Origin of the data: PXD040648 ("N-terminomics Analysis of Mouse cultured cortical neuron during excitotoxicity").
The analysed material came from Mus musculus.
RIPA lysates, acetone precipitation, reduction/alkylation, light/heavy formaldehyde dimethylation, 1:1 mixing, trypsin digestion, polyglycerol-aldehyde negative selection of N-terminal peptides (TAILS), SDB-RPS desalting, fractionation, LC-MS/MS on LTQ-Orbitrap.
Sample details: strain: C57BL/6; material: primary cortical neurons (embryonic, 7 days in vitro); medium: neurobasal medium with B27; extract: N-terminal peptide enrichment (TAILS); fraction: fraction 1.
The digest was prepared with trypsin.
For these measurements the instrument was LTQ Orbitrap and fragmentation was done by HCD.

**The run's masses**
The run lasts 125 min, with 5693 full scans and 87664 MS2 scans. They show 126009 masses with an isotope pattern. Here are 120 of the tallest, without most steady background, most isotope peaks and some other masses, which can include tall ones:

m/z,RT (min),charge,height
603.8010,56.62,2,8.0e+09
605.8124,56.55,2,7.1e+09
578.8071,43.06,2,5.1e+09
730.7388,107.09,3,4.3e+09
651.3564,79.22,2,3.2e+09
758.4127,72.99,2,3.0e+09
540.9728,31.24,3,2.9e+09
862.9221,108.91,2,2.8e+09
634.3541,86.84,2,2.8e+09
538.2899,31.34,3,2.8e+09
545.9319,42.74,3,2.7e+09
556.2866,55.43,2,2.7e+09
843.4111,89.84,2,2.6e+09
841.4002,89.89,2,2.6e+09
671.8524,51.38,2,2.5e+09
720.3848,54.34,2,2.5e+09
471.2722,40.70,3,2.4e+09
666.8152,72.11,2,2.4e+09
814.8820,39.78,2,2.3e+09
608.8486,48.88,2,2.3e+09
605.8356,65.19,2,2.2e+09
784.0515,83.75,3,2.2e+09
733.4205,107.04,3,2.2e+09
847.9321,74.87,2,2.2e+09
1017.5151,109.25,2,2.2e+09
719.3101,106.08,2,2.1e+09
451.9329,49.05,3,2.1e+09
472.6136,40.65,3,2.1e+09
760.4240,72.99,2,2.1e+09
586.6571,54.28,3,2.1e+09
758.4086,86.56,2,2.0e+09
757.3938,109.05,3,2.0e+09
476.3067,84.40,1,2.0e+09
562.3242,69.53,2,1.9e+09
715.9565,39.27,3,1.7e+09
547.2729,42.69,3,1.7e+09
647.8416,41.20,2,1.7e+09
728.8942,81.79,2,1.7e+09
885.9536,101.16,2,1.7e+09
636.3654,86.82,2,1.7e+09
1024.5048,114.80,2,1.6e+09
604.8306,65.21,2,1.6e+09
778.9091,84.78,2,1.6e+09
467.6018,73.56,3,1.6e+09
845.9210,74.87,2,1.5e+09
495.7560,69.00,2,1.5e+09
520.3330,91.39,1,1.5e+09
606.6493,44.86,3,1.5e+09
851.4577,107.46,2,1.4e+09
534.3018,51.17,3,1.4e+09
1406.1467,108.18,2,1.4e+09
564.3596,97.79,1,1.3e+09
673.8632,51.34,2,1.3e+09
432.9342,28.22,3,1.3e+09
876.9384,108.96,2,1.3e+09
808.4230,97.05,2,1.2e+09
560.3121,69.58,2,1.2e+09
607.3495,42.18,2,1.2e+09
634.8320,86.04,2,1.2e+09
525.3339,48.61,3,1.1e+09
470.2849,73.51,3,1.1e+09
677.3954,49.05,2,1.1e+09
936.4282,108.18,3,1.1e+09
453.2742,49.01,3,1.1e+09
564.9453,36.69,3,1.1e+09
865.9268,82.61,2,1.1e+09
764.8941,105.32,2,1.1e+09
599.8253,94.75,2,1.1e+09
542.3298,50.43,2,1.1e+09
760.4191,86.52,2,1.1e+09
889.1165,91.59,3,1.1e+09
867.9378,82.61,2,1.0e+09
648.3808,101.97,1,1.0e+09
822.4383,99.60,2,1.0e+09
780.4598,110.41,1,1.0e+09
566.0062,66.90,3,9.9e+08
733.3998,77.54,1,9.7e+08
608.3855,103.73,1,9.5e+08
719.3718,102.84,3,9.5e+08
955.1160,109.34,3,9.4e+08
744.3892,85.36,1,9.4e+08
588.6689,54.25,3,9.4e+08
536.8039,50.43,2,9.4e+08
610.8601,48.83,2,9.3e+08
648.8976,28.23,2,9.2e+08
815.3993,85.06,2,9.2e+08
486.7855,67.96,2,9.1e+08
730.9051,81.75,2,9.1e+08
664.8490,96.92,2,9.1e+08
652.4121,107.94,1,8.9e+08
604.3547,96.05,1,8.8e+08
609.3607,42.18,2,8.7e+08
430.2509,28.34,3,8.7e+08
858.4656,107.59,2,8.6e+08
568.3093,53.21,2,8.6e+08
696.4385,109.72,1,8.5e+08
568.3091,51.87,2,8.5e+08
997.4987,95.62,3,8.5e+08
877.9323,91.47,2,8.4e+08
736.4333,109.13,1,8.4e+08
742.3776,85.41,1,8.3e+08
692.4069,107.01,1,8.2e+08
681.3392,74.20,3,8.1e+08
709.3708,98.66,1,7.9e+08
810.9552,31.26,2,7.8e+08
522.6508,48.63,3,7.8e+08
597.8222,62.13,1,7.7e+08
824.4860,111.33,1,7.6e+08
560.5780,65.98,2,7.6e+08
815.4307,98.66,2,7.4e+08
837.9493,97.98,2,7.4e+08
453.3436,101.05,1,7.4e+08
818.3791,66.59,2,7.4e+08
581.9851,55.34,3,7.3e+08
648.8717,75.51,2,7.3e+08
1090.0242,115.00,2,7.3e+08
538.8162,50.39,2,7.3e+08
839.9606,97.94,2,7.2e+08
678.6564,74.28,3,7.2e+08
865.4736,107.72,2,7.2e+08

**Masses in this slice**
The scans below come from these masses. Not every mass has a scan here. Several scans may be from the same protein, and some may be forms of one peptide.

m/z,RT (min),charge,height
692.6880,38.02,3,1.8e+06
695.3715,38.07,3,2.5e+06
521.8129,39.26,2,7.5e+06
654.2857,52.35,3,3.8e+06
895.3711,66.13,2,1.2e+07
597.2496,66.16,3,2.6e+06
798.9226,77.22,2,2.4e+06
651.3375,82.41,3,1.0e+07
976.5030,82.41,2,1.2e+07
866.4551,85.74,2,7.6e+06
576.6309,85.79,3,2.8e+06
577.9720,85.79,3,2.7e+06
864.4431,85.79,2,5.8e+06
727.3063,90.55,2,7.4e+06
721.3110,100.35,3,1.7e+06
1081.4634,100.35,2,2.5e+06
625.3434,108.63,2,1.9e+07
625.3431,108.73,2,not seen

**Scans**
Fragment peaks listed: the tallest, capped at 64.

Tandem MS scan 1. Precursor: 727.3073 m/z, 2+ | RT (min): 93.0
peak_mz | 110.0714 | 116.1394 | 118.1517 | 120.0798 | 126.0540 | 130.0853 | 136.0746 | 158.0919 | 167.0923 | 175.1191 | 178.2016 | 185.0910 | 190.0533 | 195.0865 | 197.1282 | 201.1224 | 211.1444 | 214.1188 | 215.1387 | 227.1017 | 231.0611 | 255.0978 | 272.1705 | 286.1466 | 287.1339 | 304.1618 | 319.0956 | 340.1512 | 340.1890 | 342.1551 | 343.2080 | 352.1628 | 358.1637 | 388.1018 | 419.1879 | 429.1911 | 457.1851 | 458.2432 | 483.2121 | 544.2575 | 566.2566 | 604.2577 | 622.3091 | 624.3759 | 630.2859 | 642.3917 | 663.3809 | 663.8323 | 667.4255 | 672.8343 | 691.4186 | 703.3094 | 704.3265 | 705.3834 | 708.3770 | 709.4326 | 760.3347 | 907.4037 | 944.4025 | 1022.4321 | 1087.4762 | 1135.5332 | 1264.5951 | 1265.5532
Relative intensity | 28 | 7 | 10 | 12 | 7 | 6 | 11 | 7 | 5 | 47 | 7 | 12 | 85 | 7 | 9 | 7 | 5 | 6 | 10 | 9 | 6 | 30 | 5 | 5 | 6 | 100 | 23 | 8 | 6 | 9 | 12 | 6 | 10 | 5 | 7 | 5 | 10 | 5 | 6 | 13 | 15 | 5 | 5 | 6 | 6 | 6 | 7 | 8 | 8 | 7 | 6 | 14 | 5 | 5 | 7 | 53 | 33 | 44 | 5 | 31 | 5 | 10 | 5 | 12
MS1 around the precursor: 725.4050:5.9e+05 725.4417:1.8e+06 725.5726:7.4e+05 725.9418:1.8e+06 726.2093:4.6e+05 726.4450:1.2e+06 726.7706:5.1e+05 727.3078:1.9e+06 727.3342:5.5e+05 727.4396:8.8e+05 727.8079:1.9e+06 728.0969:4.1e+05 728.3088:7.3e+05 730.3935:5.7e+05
Fragment assignments: 175.1191 is y1, 304.1618 is y2, 419.1879 is y3, 566.2566 is y4, 703.3094 is y5, 352.1628 is y5 2+, 760.3347 is y6, 907.4037 is y7, 1022.4321 is y8, 190.0533 is b1, 319.0956 is b2, 158.0919 is y1-NH3, 287.1339 is y2-NH3, 255.0978 is b2-CH4SO, 483.2121 is b4-CH4SO, 167.0923 is int GH-CO, 195.0865 is int GH, 340.1512 is int ELD-H2O, 342.1551 is int FGH, 358.1637 is int ELD, 457.1851 is int DFGH, 110.0714 is immonium H, 120.0798 is immonium F
Peptide: (+42.01)-M(+15.99)ELDFGHFDER
Confidence: near certain
Other candidates: n/a
Source protein: Neuronal migration protein doublecortin (Dcx, O88809)

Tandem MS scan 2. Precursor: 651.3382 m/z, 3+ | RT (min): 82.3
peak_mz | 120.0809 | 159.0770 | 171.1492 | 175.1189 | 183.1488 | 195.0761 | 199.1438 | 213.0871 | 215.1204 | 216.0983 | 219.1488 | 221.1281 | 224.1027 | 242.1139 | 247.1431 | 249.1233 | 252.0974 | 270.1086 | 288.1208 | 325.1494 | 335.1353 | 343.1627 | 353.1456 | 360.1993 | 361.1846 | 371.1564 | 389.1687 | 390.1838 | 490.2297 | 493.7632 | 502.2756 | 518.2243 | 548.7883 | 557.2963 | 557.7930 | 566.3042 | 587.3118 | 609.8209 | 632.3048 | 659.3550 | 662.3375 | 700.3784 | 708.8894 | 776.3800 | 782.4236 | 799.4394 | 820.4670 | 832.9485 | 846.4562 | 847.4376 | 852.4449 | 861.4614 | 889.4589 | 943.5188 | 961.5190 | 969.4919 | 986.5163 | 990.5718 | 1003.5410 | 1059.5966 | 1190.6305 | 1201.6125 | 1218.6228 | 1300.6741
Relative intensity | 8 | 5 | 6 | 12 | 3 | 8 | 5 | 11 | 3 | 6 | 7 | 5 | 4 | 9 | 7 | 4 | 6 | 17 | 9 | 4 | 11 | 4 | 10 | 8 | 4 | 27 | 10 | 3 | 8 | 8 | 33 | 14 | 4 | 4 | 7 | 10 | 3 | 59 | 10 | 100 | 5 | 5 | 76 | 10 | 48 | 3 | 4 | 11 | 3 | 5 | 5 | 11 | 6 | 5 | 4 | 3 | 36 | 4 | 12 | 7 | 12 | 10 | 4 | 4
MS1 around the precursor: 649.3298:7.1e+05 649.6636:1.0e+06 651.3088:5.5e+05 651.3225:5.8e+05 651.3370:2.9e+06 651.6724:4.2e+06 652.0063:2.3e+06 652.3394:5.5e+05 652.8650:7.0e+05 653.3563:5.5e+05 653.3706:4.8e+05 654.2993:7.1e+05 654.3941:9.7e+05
Fragment assignments: 175.1189 is y1, 360.1993 is y4, 1003.5410 is y9, 502.2756 is y9 2+, 566.3042 is y10 2+, 609.8209 is y11 2+, 659.3550 is y12 2+, 708.8894 is y13 2+, 782.4236 is y14 2+, 832.9485 is y15 2+, 861.4614 is y16 2+, 288.1208 is b3, 389.1687 is b4, 662.3375 is y6-NH3, 776.3800 is y7-NH3, 986.5163 is y9-NH3, 493.7632 is y9-NH3 2+, 557.7930 is y10-NH3 2+, 1201.6125 is y11-NH3, 1300.6741 is y12-NH3, 700.3784 is y13-NH3 2+, 852.4449 is y16-H2O 2+, 213.0871 is b2-H2O, 270.1086 is b3-H2O, 371.1564 is b4-H2O, 518.2243 is b5-H2O, 159.0770 is int TG, 171.1492 is int VV-CO, 199.1438 is int VV, 216.0983 is int SQ, 219.1488 is int FV-CO, 221.1281 is int TF-CO, 247.1431 is int FV, 249.1233 is int TF, 120.0809 is immonium F
Peptide: (+42.01)-STGTFVVSQPLNYRGGAR
Confidence: near certain
Other candidates: n/a
Source protein: 4-trimethylaminobutyraldehyde dehydrogenase (Aldh9a1, Q9JLJ2)

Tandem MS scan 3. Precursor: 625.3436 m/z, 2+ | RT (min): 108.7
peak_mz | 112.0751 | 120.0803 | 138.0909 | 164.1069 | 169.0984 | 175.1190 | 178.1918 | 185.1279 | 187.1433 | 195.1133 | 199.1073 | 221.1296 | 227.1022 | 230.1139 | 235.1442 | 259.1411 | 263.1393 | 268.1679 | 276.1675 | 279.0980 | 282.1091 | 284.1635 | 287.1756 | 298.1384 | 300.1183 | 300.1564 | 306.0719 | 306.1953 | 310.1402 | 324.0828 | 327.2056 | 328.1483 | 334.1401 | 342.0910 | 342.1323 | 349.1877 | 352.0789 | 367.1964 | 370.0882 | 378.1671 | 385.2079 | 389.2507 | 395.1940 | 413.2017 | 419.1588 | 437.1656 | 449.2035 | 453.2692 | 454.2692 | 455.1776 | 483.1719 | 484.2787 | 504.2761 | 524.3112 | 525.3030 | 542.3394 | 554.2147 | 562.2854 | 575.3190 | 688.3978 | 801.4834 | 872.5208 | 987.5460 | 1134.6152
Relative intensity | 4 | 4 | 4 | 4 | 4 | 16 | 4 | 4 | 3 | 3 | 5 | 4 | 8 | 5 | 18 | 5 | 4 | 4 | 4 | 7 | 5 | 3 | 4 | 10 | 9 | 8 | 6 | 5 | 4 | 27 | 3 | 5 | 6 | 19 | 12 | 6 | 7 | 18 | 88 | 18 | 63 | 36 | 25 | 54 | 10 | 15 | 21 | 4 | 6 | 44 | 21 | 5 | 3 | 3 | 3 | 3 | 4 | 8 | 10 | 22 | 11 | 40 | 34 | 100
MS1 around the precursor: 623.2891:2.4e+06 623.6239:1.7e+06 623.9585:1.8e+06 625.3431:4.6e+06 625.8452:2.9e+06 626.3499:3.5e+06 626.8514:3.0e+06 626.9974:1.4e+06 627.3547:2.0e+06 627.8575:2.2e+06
Fragment assignments: 175.1190 is y1, 276.1675 is y2, 389.2507 is y3, 504.2761 is y4, 575.3190 is y5, 688.3978 is y6, 801.4834 is y7, 872.5208 is y8, 987.5460 is y9, 1134.6152 is y10, 263.1393 is b2, 378.1671 is b3, 449.2035 is b4, 562.2854 is b5, 259.1411 is y2-NH3, 235.1442 is a2, 300.1564 is int DAL, 334.1401 is int FDA, 120.0803 is immonium F
Peptide: (+28.03)-SFDALLADLTR
Confidence: very likely
Other candidates: n/a
Source protein: Neuronal migration protein doublecortin (Dcx, O88809)

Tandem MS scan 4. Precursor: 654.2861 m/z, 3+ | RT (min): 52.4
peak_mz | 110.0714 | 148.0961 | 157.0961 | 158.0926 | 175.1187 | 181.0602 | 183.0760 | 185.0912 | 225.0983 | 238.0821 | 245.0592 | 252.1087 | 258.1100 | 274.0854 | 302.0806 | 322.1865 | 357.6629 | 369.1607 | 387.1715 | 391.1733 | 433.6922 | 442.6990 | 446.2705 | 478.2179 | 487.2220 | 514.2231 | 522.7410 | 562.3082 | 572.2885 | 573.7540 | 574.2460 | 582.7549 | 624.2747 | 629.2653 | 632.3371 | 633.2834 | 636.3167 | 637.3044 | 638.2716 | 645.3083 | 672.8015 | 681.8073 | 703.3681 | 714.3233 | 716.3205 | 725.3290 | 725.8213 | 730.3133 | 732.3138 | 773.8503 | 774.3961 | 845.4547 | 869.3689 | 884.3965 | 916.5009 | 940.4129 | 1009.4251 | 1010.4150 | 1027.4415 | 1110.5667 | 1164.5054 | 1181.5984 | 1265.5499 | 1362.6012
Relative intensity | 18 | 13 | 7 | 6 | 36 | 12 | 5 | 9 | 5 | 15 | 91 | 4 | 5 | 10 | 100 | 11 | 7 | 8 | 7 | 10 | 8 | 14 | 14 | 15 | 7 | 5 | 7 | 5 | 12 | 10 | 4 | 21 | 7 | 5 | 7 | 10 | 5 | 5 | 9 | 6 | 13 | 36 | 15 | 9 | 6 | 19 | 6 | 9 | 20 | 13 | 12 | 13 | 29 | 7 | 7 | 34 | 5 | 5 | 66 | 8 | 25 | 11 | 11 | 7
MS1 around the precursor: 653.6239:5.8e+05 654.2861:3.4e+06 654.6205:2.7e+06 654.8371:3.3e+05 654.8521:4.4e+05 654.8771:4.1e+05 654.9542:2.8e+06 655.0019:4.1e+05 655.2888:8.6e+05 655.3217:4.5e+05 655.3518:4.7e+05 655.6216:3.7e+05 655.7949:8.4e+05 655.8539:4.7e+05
Fragment assignments: 175.1187 is y1, 572.2885 is y4, 732.3138 is y5, 869.3689 is y6, 940.4129 is y7, 1027.4415 is y8, 514.2231 is y8 2+, 1164.5054 is y9, 582.7549 is y9 2+, 1265.5499 is y10, 633.2834 is y10 2+, 1362.6012 is y11, 681.8073 is y11 2+, 725.3290 is y12 2+, 773.8503 is y13 2+, 245.0592 is b2, 302.0806 is b3, 158.0926 is y1-NH3, 1009.4251 is y8-H2O, 1010.4150 is y8-NH3, 573.7540 is y9-H2O 2+, 574.2460 is y9-NH3 2+, 624.2747 is y10-H2O 2+, 672.8015 is y11-H2O 2+, 716.3205 is y12-H2O 2+, 181.0602 is b2-CH4SO, 238.0821 is b3-CH4SO, 274.0854 is a3, 157.0961 is int PS-CO, 185.0912 is int PS, 225.0983 is int HS, 110.0714 is immonium H
Peptide: M(+15.99)N(-17.03)GLPSPTHSAHC(+57.02)SFYR
Confidence: likely
Other candidates: n/a
Source protein: Neuronal migration protein doublecortin (Dcx, O88809), if the peptide is right

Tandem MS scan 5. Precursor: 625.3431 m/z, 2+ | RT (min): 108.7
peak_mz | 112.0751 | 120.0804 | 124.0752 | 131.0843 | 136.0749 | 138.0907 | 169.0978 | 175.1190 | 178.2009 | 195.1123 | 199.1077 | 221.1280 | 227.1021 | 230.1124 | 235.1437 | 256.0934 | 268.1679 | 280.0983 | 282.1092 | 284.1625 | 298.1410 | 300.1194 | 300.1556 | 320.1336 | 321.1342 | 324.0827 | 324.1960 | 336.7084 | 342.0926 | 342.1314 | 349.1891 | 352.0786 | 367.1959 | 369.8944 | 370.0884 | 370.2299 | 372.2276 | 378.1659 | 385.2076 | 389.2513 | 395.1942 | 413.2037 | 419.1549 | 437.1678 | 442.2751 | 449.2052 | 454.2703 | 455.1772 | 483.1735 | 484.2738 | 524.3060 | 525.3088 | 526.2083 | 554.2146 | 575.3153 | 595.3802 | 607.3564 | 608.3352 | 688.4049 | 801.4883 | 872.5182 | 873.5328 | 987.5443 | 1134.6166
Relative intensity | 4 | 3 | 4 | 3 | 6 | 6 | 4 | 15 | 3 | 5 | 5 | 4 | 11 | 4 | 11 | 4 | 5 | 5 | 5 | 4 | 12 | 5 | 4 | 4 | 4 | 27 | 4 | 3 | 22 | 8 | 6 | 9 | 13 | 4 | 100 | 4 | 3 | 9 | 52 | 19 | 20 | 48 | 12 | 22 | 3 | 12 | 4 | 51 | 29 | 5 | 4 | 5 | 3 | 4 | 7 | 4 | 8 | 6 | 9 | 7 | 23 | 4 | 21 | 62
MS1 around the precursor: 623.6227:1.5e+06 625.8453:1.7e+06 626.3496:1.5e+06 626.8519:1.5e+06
The same precursor as scan 3 and at about the same time. The peaks in common include scan 3's y1, y3, y5, y6, y7, y8, y9 and y10.
Fragment assignments: 175.1190 is y1, 389.2513 is y3, 575.3153 is y5, 688.4049 is y6, 801.4883 is y7, 872.5182 is y8, 987.5443 is y9, 1134.6166 is y10, 378.1659 is b3, 449.2052 is b4, 372.2276 is y3-NH3, 235.1437 is a2, 300.1556 is int DAL, 120.0804 is immonium F
Peptide: (+28.03)-SFDALLADLTR
Confidence: very likely
Other candidates: n/a
Source protein: Neuronal migration protein doublecortin (Dcx, O88809)

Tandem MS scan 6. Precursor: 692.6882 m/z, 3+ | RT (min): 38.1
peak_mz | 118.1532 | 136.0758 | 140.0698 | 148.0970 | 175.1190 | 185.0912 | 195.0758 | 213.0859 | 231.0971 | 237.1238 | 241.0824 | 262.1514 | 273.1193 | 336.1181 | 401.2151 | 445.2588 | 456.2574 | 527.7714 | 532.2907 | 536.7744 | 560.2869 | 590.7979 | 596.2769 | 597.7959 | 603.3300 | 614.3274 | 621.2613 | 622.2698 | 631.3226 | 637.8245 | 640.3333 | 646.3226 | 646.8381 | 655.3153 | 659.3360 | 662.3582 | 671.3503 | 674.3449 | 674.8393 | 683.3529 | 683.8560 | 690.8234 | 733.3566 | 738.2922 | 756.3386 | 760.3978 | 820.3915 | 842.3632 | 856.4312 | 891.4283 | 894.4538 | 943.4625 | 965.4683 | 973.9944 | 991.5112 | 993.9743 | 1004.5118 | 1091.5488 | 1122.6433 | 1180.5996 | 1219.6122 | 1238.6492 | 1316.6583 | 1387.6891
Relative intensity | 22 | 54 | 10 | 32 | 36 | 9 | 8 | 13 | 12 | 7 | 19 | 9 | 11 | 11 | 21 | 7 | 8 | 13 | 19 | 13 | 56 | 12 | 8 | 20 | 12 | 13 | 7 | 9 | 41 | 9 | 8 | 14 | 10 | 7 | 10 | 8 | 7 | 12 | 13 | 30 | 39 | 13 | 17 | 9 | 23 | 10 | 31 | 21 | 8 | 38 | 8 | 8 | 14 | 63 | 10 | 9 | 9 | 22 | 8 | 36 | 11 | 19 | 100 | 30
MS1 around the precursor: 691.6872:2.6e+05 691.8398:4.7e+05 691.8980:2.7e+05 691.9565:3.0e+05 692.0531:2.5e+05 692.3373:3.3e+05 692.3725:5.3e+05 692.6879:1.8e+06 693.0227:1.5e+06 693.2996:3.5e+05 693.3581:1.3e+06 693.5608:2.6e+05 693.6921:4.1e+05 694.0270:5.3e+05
Fragment assignments: 175.1190 is y1, 445.2588 is y4, 532.2907 is y5, 646.3226 is y6, 733.3566 is y7, 820.3915 is y8, 891.4283 is y9, 1004.5118 is y10, 1091.5488 is y11, 1219.6122 is y12, 1316.6583 is y13, 1387.6891 is y14, 973.9944 is y19 2+, 760.3978 is b7, 536.7744 is b10 2+, 965.4683 is y19-NH3 2+, 671.3503 is b6-H2O, 527.7714 is b10-H2O 2+, 1238.6492 is b12-H2O, 273.1193 is int SAN
Peptide: (+28.03)-TSANMK(+28.03)APQSLASSNSAQAR
Confidence: very likely
Other candidates: n/a
Source protein: Neuronal migration protein doublecortin (Dcx, O88809)

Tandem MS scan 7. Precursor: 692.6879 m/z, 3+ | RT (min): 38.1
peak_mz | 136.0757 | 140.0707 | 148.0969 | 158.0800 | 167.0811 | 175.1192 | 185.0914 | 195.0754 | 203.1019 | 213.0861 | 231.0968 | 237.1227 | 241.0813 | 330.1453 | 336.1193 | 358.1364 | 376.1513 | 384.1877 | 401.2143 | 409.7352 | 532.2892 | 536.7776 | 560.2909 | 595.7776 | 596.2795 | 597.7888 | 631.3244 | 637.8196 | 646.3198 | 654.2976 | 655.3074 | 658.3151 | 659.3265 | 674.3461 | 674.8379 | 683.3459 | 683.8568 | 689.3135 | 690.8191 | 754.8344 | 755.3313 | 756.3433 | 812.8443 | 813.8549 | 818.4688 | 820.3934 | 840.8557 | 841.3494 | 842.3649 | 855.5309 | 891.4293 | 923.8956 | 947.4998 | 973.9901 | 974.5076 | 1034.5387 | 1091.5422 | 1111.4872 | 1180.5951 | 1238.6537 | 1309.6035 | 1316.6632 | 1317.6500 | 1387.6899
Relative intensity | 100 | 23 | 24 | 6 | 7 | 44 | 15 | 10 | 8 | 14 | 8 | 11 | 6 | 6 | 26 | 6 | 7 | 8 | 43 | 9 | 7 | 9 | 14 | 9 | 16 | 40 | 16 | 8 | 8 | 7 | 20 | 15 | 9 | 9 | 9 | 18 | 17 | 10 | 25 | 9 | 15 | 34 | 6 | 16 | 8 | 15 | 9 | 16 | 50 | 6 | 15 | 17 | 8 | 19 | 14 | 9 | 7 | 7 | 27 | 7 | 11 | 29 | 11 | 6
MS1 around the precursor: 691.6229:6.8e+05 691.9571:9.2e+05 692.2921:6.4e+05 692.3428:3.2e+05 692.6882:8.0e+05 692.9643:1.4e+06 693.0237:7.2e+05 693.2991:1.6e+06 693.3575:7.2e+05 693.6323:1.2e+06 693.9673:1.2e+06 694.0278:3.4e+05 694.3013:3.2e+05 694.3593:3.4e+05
Same precursor as scan 6 and at about the same time. Recurring here: that scan's y5, y6, y8, y9, y11, y13, y14 and y19 2+.
Fragment assignments: 175.1192 is y1, 532.2892 is y5, 646.3198 is y6, 820.3934 is y8, 891.4293 is y9, 1091.5422 is y11, 1316.6632 is y13, 1387.6899 is y14, 973.9901 is y19 2+, 536.7776 is b10 2+, 384.1877 is b4-H2O, 1238.6537 is b12-H2O
Peptide: (+28.03)-TSANMK(+28.03)APQSLASSNSAQAR
Confidence: very likely
Other candidates: n/a
Source protein: Neuronal migration protein doublecortin (Dcx, O88809)

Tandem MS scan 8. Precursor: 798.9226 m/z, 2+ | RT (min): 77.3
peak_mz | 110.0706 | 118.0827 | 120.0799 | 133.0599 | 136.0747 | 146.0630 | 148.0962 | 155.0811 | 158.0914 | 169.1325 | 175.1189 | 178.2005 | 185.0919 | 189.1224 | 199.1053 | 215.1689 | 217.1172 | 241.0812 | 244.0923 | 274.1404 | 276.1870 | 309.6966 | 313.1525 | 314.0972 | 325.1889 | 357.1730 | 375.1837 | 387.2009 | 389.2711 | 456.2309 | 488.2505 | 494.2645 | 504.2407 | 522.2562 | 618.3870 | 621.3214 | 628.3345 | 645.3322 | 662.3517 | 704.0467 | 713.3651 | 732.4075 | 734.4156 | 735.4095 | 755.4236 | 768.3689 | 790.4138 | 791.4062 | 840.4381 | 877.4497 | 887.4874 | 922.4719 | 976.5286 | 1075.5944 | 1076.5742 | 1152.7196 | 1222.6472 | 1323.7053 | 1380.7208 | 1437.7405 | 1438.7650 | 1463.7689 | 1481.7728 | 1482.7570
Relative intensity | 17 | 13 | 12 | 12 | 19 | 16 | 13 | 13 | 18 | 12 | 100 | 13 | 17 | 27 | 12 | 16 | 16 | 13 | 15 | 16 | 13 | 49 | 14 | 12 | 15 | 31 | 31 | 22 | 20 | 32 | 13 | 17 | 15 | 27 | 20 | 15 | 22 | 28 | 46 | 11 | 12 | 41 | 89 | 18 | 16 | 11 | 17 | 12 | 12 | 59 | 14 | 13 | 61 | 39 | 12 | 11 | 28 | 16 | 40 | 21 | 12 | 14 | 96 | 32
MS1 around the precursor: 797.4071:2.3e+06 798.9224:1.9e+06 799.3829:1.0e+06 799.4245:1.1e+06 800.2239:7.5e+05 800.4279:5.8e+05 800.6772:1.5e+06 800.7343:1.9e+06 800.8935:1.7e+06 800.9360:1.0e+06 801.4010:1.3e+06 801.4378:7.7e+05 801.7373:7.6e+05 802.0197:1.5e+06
Fragment assignments: 175.1189 is y1, 662.3517 is y5, 790.4138 is y6, 877.4497 is y7, 976.5286 is y8, 1075.5944 is y9, 1222.6472 is y10, 1323.7053 is y11, 1380.7208 is y12, 1481.7728 is y13, 217.1172 is b2, 274.1404 is b3, 375.1837 is b4, 522.2562 is b5, 621.3214 is b6, 158.0914 is y1-NH3, 645.3322 is y5-NH3, 1463.7689 is y13-H2O, 199.1053 is b2-H2O, 357.1730 is b4-H2O, 504.2407 is b5-H2O, 189.1224 is a2, 488.2505 is int PLNY, 120.0799 is immonium F, 136.0747 is immonium Y
Peptide: (+28.03)-STGTFVVSQPLNYR
Confidence: very likely
Other candidates: n/a
Source protein: 4-trimethylaminobutyraldehyde dehydrogenase (Aldh9a1, Q9JLJ2)

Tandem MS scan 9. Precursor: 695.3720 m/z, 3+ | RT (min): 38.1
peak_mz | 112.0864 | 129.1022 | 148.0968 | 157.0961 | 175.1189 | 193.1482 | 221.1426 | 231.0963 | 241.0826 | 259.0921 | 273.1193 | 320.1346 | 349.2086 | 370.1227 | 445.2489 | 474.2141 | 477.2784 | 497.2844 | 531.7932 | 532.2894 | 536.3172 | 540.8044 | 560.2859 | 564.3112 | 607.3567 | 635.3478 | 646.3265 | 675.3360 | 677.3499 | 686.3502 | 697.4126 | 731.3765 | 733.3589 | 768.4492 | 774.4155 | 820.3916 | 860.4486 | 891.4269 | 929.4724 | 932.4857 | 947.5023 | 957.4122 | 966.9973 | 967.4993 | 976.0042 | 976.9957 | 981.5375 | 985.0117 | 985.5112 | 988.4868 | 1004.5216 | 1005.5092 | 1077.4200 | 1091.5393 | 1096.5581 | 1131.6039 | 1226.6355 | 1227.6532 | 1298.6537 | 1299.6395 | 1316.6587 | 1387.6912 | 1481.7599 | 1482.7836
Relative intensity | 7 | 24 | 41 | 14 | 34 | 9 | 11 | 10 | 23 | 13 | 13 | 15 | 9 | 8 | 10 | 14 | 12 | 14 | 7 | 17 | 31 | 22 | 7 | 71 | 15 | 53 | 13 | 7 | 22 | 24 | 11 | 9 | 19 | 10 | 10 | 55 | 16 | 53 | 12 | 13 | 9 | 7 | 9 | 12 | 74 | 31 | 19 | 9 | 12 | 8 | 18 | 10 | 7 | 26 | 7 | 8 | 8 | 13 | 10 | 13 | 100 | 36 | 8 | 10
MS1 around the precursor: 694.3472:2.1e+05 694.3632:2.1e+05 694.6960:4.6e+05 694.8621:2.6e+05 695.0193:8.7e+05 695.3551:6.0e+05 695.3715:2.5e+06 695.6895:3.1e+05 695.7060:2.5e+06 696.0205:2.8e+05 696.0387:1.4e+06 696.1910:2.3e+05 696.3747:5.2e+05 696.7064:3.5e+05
Relative to scan 6, this peptide measures about 8.05 Da heavier. The peaks in common include scan 6's y6, y7, y8, y9, y10, y11, y13 and y14. Moved by the same mass, divided by the ion's charge: scan 6's b7 to 768.4492, b10 2+ to 540.8044.
Fragment assignments: 175.1189 is y1, 445.2489 is y4, 532.2894 is y5, 646.3265 is y6, 733.3589 is y7, 820.3916 is y8, 891.4269 is y9, 1004.5216 is y10, 1091.5393 is y11, 1316.6587 is y13, 1387.6912 is y14, 774.4155 is y15 2+, 932.4857 is y18 2+, 976.0042 is y19 2+, 221.1426 is b2, 697.4126 is b6, 349.2086 is b6 2+, 768.4492 is b7, 497.2844 is b9 2+, 540.8044 is b10 2+, 1298.6537 is y13-H2O, 1299.6395 is y13-NH3, 966.9973 is y19-H2O 2+, 967.4993 is y19-NH3 2+, 531.7932 is b10-H2O 2+, 193.1482 is a2, 273.1193 is int SAN, 477.2784 is int ANMK(+32.06), 112.0864 is immonium R-NH3
Peptide: (+32.06)-TSANMK(+32.06)APQSLASSNSAQAR
Confidence: very likely
Other candidates: n/a
Source protein: Neuronal migration protein doublecortin (Dcx, O88809)

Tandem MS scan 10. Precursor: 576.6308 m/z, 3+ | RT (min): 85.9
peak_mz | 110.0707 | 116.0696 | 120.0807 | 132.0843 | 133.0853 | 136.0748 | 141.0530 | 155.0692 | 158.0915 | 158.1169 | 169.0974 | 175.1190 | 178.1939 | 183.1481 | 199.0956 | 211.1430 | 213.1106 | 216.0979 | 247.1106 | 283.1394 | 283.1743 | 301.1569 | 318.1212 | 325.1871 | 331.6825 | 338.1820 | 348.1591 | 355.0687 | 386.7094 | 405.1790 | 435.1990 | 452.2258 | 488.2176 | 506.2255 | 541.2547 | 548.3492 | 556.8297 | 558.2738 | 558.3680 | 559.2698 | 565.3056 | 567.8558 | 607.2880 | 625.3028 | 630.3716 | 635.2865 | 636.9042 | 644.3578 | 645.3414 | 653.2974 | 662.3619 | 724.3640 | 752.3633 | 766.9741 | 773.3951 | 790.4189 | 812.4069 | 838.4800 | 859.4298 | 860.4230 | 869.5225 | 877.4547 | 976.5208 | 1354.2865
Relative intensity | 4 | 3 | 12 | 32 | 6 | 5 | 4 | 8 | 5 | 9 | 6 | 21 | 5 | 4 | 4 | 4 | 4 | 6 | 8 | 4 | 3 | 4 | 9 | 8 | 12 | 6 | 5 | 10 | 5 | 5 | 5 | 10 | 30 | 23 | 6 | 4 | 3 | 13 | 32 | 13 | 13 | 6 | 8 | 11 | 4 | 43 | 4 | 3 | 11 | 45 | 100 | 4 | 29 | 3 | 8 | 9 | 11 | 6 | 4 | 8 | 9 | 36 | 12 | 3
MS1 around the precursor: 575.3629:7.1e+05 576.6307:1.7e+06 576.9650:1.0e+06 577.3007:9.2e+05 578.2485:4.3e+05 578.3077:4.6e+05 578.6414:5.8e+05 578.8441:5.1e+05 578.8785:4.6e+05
Against scan 8, this peptide measures about 131.04 Da heavier. Shared peaks include scan 8's y1, y5, y6, y7 and y8. Moved by the same mass: that scan's b2 to 348.1591 (b3 here), b3 to 405.1790 (b4 here), b4 to 506.2255 (b5 here), b5 to 653.2974 (b6 here), b6 to 752.3633 (b7 here).
Fragment assignments: 175.1190 is y1, 338.1820 is y2, 452.2258 is y3, 565.3056 is y4, 662.3619 is y5, 331.6825 is y5 2+, 790.4189 is y6, 877.4547 is y7, 976.5208 is y8, 247.1106 is b2, 348.1591 is b3, 405.1790 is b4, 506.2255 is b5, 653.2974 is b6, 752.3633 is b7, 158.0915 is y1-NH3, 435.1990 is y3-NH3, 645.3414 is y5-NH3, 773.3951 is y6-NH3, 860.4230 is y7-NH3, 488.2176 is b5-H2O, 635.2865 is b6-H2O, 132.0843 is a1, 625.3028 is a6, 183.1481 is int PL-CO, 211.1430 is int PL, 216.0979 is int SQ, 325.1871 is int PLN, 120.0807 is immonium F, 136.0748 is immonium Y
Peptide: (+28.03)-MSTGTFVVSQPLNYR
Confidence: very likely
Other candidates: n/a
Source protein: 4-trimethylaminobutyraldehyde dehydrogenase (Aldh9a1, Q9JLJ2)

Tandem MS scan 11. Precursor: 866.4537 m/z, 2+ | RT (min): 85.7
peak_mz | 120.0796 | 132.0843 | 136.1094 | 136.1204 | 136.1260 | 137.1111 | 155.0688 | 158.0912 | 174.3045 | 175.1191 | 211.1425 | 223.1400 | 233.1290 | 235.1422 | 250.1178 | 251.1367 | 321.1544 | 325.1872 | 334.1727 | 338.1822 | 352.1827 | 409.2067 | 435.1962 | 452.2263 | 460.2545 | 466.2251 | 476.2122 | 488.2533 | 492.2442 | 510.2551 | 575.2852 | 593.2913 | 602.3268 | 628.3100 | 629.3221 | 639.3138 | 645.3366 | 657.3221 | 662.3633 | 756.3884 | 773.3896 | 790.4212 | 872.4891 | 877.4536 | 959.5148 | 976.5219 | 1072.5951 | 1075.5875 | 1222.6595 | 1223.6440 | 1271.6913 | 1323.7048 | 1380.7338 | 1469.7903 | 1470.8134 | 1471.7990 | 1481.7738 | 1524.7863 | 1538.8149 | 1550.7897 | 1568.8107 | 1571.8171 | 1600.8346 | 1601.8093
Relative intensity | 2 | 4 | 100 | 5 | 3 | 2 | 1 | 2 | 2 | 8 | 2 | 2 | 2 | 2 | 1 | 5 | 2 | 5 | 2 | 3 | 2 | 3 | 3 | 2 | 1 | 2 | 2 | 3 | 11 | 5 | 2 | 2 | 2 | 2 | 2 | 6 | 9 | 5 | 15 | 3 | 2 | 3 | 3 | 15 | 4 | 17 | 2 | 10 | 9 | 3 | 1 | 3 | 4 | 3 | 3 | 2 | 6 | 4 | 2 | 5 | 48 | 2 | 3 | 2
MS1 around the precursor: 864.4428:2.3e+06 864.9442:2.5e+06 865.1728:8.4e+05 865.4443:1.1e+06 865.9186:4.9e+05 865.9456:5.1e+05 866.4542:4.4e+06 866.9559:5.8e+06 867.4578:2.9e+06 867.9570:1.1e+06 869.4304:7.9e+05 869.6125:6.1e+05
Relative to scan 10, the neutral mass is about 4.02 Da heavier. Shared peaks include scan 10's y1, y2, y3, y5, y6, y7 and y8. Moved by the same mass: that scan's b2 to 251.1367, b3 to 352.1827, b4 to 409.2067, b5 to 510.2551, b6 to 657.3221.
Fragment assignments: 175.1191 is y1, 338.1822 is y2, 452.2263 is y3, 662.3633 is y5, 790.4212 is y6, 877.4536 is y7, 976.5219 is y8, 1075.5875 is y9, 1222.6595 is y10, 1323.7048 is y11, 1380.7338 is y12, 1481.7738 is y13, 1568.8107 is y14, 251.1367 is b2, 352.1827 is b3, 409.2067 is b4, 510.2551 is b5, 657.3221 is b6, 756.3884 is b7, 158.0912 is y1-NH3, 321.1544 is y2-NH3, 435.1962 is y3-NH3, 645.3366 is y5-NH3, 773.3896 is y6-NH3, 1550.7897 is y14-H2O, 233.1290 is b2-H2O, 334.1727 is b3-H2O, 492.2442 is b5-H2O, 639.3138 is b6-H2O, 136.1094 is a1, 223.1400 is a2, 211.1425 is int PL, 325.1872 is int PLN, 488.2533 is int PLNY, 120.0796 is immonium F, 137.1111 is a1 13C
Peptide: (+32.06)-MSTGTFVVSQPLNYR
Confidence: very likely
Other candidates: n/a
Source protein: 4-trimethylaminobutyraldehyde dehydrogenase (Aldh9a1, Q9JLJ2)

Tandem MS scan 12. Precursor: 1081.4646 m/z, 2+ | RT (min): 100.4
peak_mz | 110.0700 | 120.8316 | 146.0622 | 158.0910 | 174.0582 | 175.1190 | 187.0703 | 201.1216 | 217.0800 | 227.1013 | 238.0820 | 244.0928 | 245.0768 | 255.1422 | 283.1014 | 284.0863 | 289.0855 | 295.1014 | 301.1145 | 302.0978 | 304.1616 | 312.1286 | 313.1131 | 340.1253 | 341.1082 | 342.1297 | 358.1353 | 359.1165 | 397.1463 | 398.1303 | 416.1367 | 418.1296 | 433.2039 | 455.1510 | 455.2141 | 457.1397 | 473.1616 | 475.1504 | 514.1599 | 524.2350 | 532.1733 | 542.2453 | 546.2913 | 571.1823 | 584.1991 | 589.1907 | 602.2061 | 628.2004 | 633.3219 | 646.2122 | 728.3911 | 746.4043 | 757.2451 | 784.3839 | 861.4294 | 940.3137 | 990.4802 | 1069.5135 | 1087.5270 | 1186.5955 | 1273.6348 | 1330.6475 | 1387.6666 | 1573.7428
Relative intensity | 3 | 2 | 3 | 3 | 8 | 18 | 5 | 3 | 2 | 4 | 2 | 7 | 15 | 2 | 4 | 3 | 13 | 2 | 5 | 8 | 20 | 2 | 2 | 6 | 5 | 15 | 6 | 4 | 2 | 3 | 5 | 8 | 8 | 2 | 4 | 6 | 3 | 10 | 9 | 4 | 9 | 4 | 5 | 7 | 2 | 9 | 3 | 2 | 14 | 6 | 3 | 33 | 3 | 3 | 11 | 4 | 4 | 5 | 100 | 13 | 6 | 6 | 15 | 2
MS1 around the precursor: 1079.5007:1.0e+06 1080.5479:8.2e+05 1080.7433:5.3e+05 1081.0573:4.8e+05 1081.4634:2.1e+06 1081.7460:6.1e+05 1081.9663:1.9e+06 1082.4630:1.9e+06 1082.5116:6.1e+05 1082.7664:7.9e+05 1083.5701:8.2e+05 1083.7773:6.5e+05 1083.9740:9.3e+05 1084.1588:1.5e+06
Fragment assignments: 175.1190 is y1, 304.1616 is y2, 433.2039 is y3, 546.2913 is y4, 633.3219 is y5, 746.4043 is y6, 861.4294 is y7, 990.4802 is y8, 1087.5270 is y9, 1186.5955 is y10, 1273.6348 is y11, 1330.6475 is y12, 1387.6666 is y13, 1573.7428 is y15, 174.0582 is b1, 289.0855 is b2, 418.1296 is b3, 475.1504 is b4, 532.1733 is b5, 589.1907 is b6, 646.2122 is b7, 158.0910 is y1-NH3, 728.3911 is y6-H2O, 1069.5135 is y9-H2O, 457.1397 is b4-H2O, 514.1599 is b5-H2O, 571.1823 is b6-H2O, 628.2004 is b7-H2O, 757.2451 is b8-H2O, 146.0622 is a1, 187.0703 is int EG, 201.1216 is int LS, 217.0800 is int DE-CO, 227.1013 is int PE, 244.0928 is int EGG, 245.0768 is int DE, 284.0863 is int DEG-H2O, 301.1145 is int EGGG, 302.0978 is int DEG, 342.1297 is int PED, 455.2141 is int PEDL, 542.2453 is int PEDLS
Peptide: (+42.01)-MDEGGGGEGGSVPEDLSLEER
Confidence: near certain
Other candidates: n/a
Source protein: Cytohesin-3 (Cyth3, O08967)

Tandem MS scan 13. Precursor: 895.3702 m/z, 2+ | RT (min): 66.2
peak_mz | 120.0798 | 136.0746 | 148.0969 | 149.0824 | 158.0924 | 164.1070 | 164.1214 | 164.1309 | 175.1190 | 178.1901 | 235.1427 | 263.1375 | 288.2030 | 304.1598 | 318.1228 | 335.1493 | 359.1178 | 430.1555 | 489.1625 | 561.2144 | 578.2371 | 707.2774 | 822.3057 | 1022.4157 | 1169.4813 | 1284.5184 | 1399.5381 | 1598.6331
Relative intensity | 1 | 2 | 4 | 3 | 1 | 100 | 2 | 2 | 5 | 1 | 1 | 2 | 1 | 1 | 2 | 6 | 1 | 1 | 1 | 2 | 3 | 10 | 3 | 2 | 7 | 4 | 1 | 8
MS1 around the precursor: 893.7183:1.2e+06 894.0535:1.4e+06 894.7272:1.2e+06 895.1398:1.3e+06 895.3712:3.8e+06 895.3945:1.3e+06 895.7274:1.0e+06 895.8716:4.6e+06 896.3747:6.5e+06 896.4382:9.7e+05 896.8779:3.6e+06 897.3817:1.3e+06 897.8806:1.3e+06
Fragment assignments: 175.1190 is y1, 335.1493 is y2, 578.2371 is y4, 707.2774 is y5, 822.3057 is y6, 1022.4157 is y8, 1169.4813 is y9, 1284.5184 is y10, 1399.5381 is y11, 1598.6331 is y13, 263.1375 is b2, 158.0924 is y1-NH3, 318.1228 is y2-NH3, 561.2144 is y4-NH3, 164.1070 is a1, 235.1427 is a2, 359.1178 is int QDD, 430.1555 is int AQDD, 120.0798 is immonium F, 136.0746 is immonium Y
Peptide: (+28.03)-YAQDDFSLDENEC(+57.02)R
Confidence: very likely
Other candidates: n/a
Source protein: Neuronal migration protein doublecortin (Dcx, O88809)

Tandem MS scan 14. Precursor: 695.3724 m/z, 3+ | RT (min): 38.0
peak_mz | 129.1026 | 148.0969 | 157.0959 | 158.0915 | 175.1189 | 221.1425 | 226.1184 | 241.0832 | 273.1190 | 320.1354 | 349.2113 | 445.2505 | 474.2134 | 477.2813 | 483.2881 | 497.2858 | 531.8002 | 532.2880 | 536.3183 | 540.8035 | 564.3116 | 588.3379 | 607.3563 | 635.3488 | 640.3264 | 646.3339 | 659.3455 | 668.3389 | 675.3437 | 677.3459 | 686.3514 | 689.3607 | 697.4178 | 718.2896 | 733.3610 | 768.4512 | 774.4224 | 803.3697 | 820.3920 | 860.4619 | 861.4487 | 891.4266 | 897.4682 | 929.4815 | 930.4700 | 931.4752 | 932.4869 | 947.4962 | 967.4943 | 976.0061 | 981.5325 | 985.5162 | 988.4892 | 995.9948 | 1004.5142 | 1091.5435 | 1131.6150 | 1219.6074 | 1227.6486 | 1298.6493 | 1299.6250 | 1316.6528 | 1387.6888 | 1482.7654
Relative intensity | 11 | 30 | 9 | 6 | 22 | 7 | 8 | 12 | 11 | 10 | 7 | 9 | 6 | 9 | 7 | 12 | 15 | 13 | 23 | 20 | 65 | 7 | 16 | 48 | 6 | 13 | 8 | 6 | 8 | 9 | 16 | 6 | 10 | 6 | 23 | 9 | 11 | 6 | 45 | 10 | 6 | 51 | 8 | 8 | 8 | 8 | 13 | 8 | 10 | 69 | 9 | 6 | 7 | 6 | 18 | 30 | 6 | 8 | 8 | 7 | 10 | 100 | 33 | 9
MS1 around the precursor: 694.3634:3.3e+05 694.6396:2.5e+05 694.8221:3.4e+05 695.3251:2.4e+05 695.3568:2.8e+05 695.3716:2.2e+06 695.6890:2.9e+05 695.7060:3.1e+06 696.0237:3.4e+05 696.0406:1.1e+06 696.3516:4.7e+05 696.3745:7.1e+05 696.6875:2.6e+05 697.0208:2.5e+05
Same precursor as scan 9 and at about the same time. The peaks in common include that scan's y9, y10, y11, y13, y14, y15 2+, y18 2+ and y19 2+.
Fragment assignments: 175.1189 is y1, 445.2505 is y4, 532.2880 is y5, 646.3339 is y6, 733.3610 is y7, 820.3920 is y8, 891.4266 is y9, 1004.5142 is y10, 1091.5435 is y11, 1219.6074 is y12, 1316.6528 is y13, 1387.6888 is y14, 774.4224 is y15 2+, 932.4869 is y18 2+, 976.0061 is y19 2+, 221.1425 is b2, 697.4178 is b6, 349.2113 is b6 2+, 768.4512 is b7, 497.2858 is b9 2+, 540.8035 is b10 2+, 158.0915 is y1-NH3, 803.3697 is y8-NH3, 1298.6493 is y13-H2O, 1299.6250 is y13-NH3, 967.4943 is y19-NH3 2+, 531.8002 is b10-H2O 2+, 588.3379 is b11-H2O 2+, 689.3607 is prec-H2O 3+, 226.1184 is int PQ, 273.1190 is int SAN, 477.2813 is int ANMK(+32.06)
Peptide: (+32.06)-TSANMK(+32.06)APQSLASSNSAQAR
Confidence: very likely
Other candidates: n/a
Source protein: Neuronal migration protein doublecortin (Dcx, O88809)

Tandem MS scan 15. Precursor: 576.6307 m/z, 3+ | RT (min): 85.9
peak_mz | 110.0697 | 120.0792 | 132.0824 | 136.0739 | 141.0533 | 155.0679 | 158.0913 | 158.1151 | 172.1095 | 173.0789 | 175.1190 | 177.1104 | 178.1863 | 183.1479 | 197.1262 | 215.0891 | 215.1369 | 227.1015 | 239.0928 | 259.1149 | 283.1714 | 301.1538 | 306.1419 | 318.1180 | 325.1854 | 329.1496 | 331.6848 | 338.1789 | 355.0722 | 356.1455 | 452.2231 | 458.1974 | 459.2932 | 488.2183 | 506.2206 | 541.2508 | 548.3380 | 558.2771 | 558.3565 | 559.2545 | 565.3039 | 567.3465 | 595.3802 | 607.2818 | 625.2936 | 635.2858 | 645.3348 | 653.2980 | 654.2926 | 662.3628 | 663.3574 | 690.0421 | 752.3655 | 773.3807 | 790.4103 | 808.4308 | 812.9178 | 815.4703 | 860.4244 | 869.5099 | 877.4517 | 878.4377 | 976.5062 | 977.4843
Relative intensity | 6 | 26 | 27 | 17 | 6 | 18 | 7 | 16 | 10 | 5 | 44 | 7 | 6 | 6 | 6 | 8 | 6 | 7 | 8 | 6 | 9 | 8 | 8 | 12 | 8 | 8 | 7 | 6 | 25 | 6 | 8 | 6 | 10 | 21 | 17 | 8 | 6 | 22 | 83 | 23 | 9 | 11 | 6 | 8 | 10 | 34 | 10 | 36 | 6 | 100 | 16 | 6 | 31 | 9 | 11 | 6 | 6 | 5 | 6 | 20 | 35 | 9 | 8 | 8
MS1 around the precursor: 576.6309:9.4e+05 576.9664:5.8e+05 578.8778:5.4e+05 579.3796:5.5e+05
Same precursor as scan 10 and at about the same time. Shared peaks include that scan's y2, y3, y4, y5, y5 2+, y6, y7 and y8.
Fragment assignments: 175.1190 is y1, 338.1789 is y2, 452.2231 is y3, 565.3039 is y4, 662.3628 is y5, 331.6848 is y5 2+, 790.4103 is y6, 877.4517 is y7, 976.5062 is y8, 506.2206 is b5, 653.2980 is b6, 752.3655 is b7, 158.0913 is y1-NH3, 645.3348 is y5-NH3, 773.3807 is y6-NH3, 860.4244 is y7-NH3, 488.2183 is b5-H2O, 635.2858 is b6-H2O, 132.0824 is a1, 306.1419 is int GTF, 325.1854 is int PLN, 120.0792 is immonium F, 136.0739 is immonium Y
Peptide: (+28.03)-MSTGTFVVSQPLNYR
Confidence: very likely
Other candidates: n/a
Source protein: 4-trimethylaminobutyraldehyde dehydrogenase (Aldh9a1, Q9JLJ2)

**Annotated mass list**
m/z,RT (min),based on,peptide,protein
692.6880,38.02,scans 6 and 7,(+28.03)-TSANMK(+28.03)APQSLASSNSAQAR,Dcx
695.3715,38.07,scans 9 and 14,(+32.06)-TSANMK(+32.06)APQSLASSNSAQAR,Dcx
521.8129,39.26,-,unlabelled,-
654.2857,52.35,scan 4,M(+15.99)N(-17.03)GLPSPTHSAHC(+57.02)SFYR (uncertain),"Dcx, if the peptide is right"
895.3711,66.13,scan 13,(+28.03)-YAQDDFSLDENEC(+57.02)R,Dcx
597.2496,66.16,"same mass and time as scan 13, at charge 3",(+28.03)-YAQDDFSLDENEC(+57.02)R,Dcx
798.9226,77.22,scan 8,(+28.03)-STGTFVVSQPLNYR,Aldh9a1
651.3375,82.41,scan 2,(+42.01)-STGTFVVSQPLNYRGGAR,Aldh9a1
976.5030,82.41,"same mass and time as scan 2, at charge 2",(+42.01)-STGTFVVSQPLNYRGGAR,Aldh9a1
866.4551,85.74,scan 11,(+32.06)-MSTGTFVVSQPLNYR,Aldh9a1
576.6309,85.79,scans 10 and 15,(+28.03)-MSTGTFVVSQPLNYR,Aldh9a1
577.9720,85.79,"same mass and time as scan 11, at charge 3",(+32.06)-MSTGTFVVSQPLNYR,Aldh9a1
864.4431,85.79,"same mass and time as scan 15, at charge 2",(+28.03)-MSTGTFVVSQPLNYR,Aldh9a1
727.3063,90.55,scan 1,(+42.01)-M(+15.99)ELDFGHFDER,Dcx
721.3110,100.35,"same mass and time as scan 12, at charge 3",(+42.01)-MDEGGGGEGGSVPEDLSLEER,Cyth3
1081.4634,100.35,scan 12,(+42.01)-MDEGGGGEGGSVPEDLSLEER,Cyth3
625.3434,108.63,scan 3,(+28.03)-SFDALLADLTR,Dcx
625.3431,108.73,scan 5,(+28.03)-SFDALLADLTR,Dcx

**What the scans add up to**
- Scans 1, 3, 5, 6, 7, 9, 13 and 14: 4 peptides of Neuronal migration protein doublecortin (Dcx, O88809). These scans cover residues 1-11, 79-89, 152-171 and 259-272 of its 366 residues. Scan 4 may belong here too.
- Scans 2, 8, 10, 11 and 15: 3 peptides of 4-trimethylaminobutyraldehyde dehydrogenase (Aldh9a1, Q9JLJ2). These scans cover residues 1-19 of its 494 residues.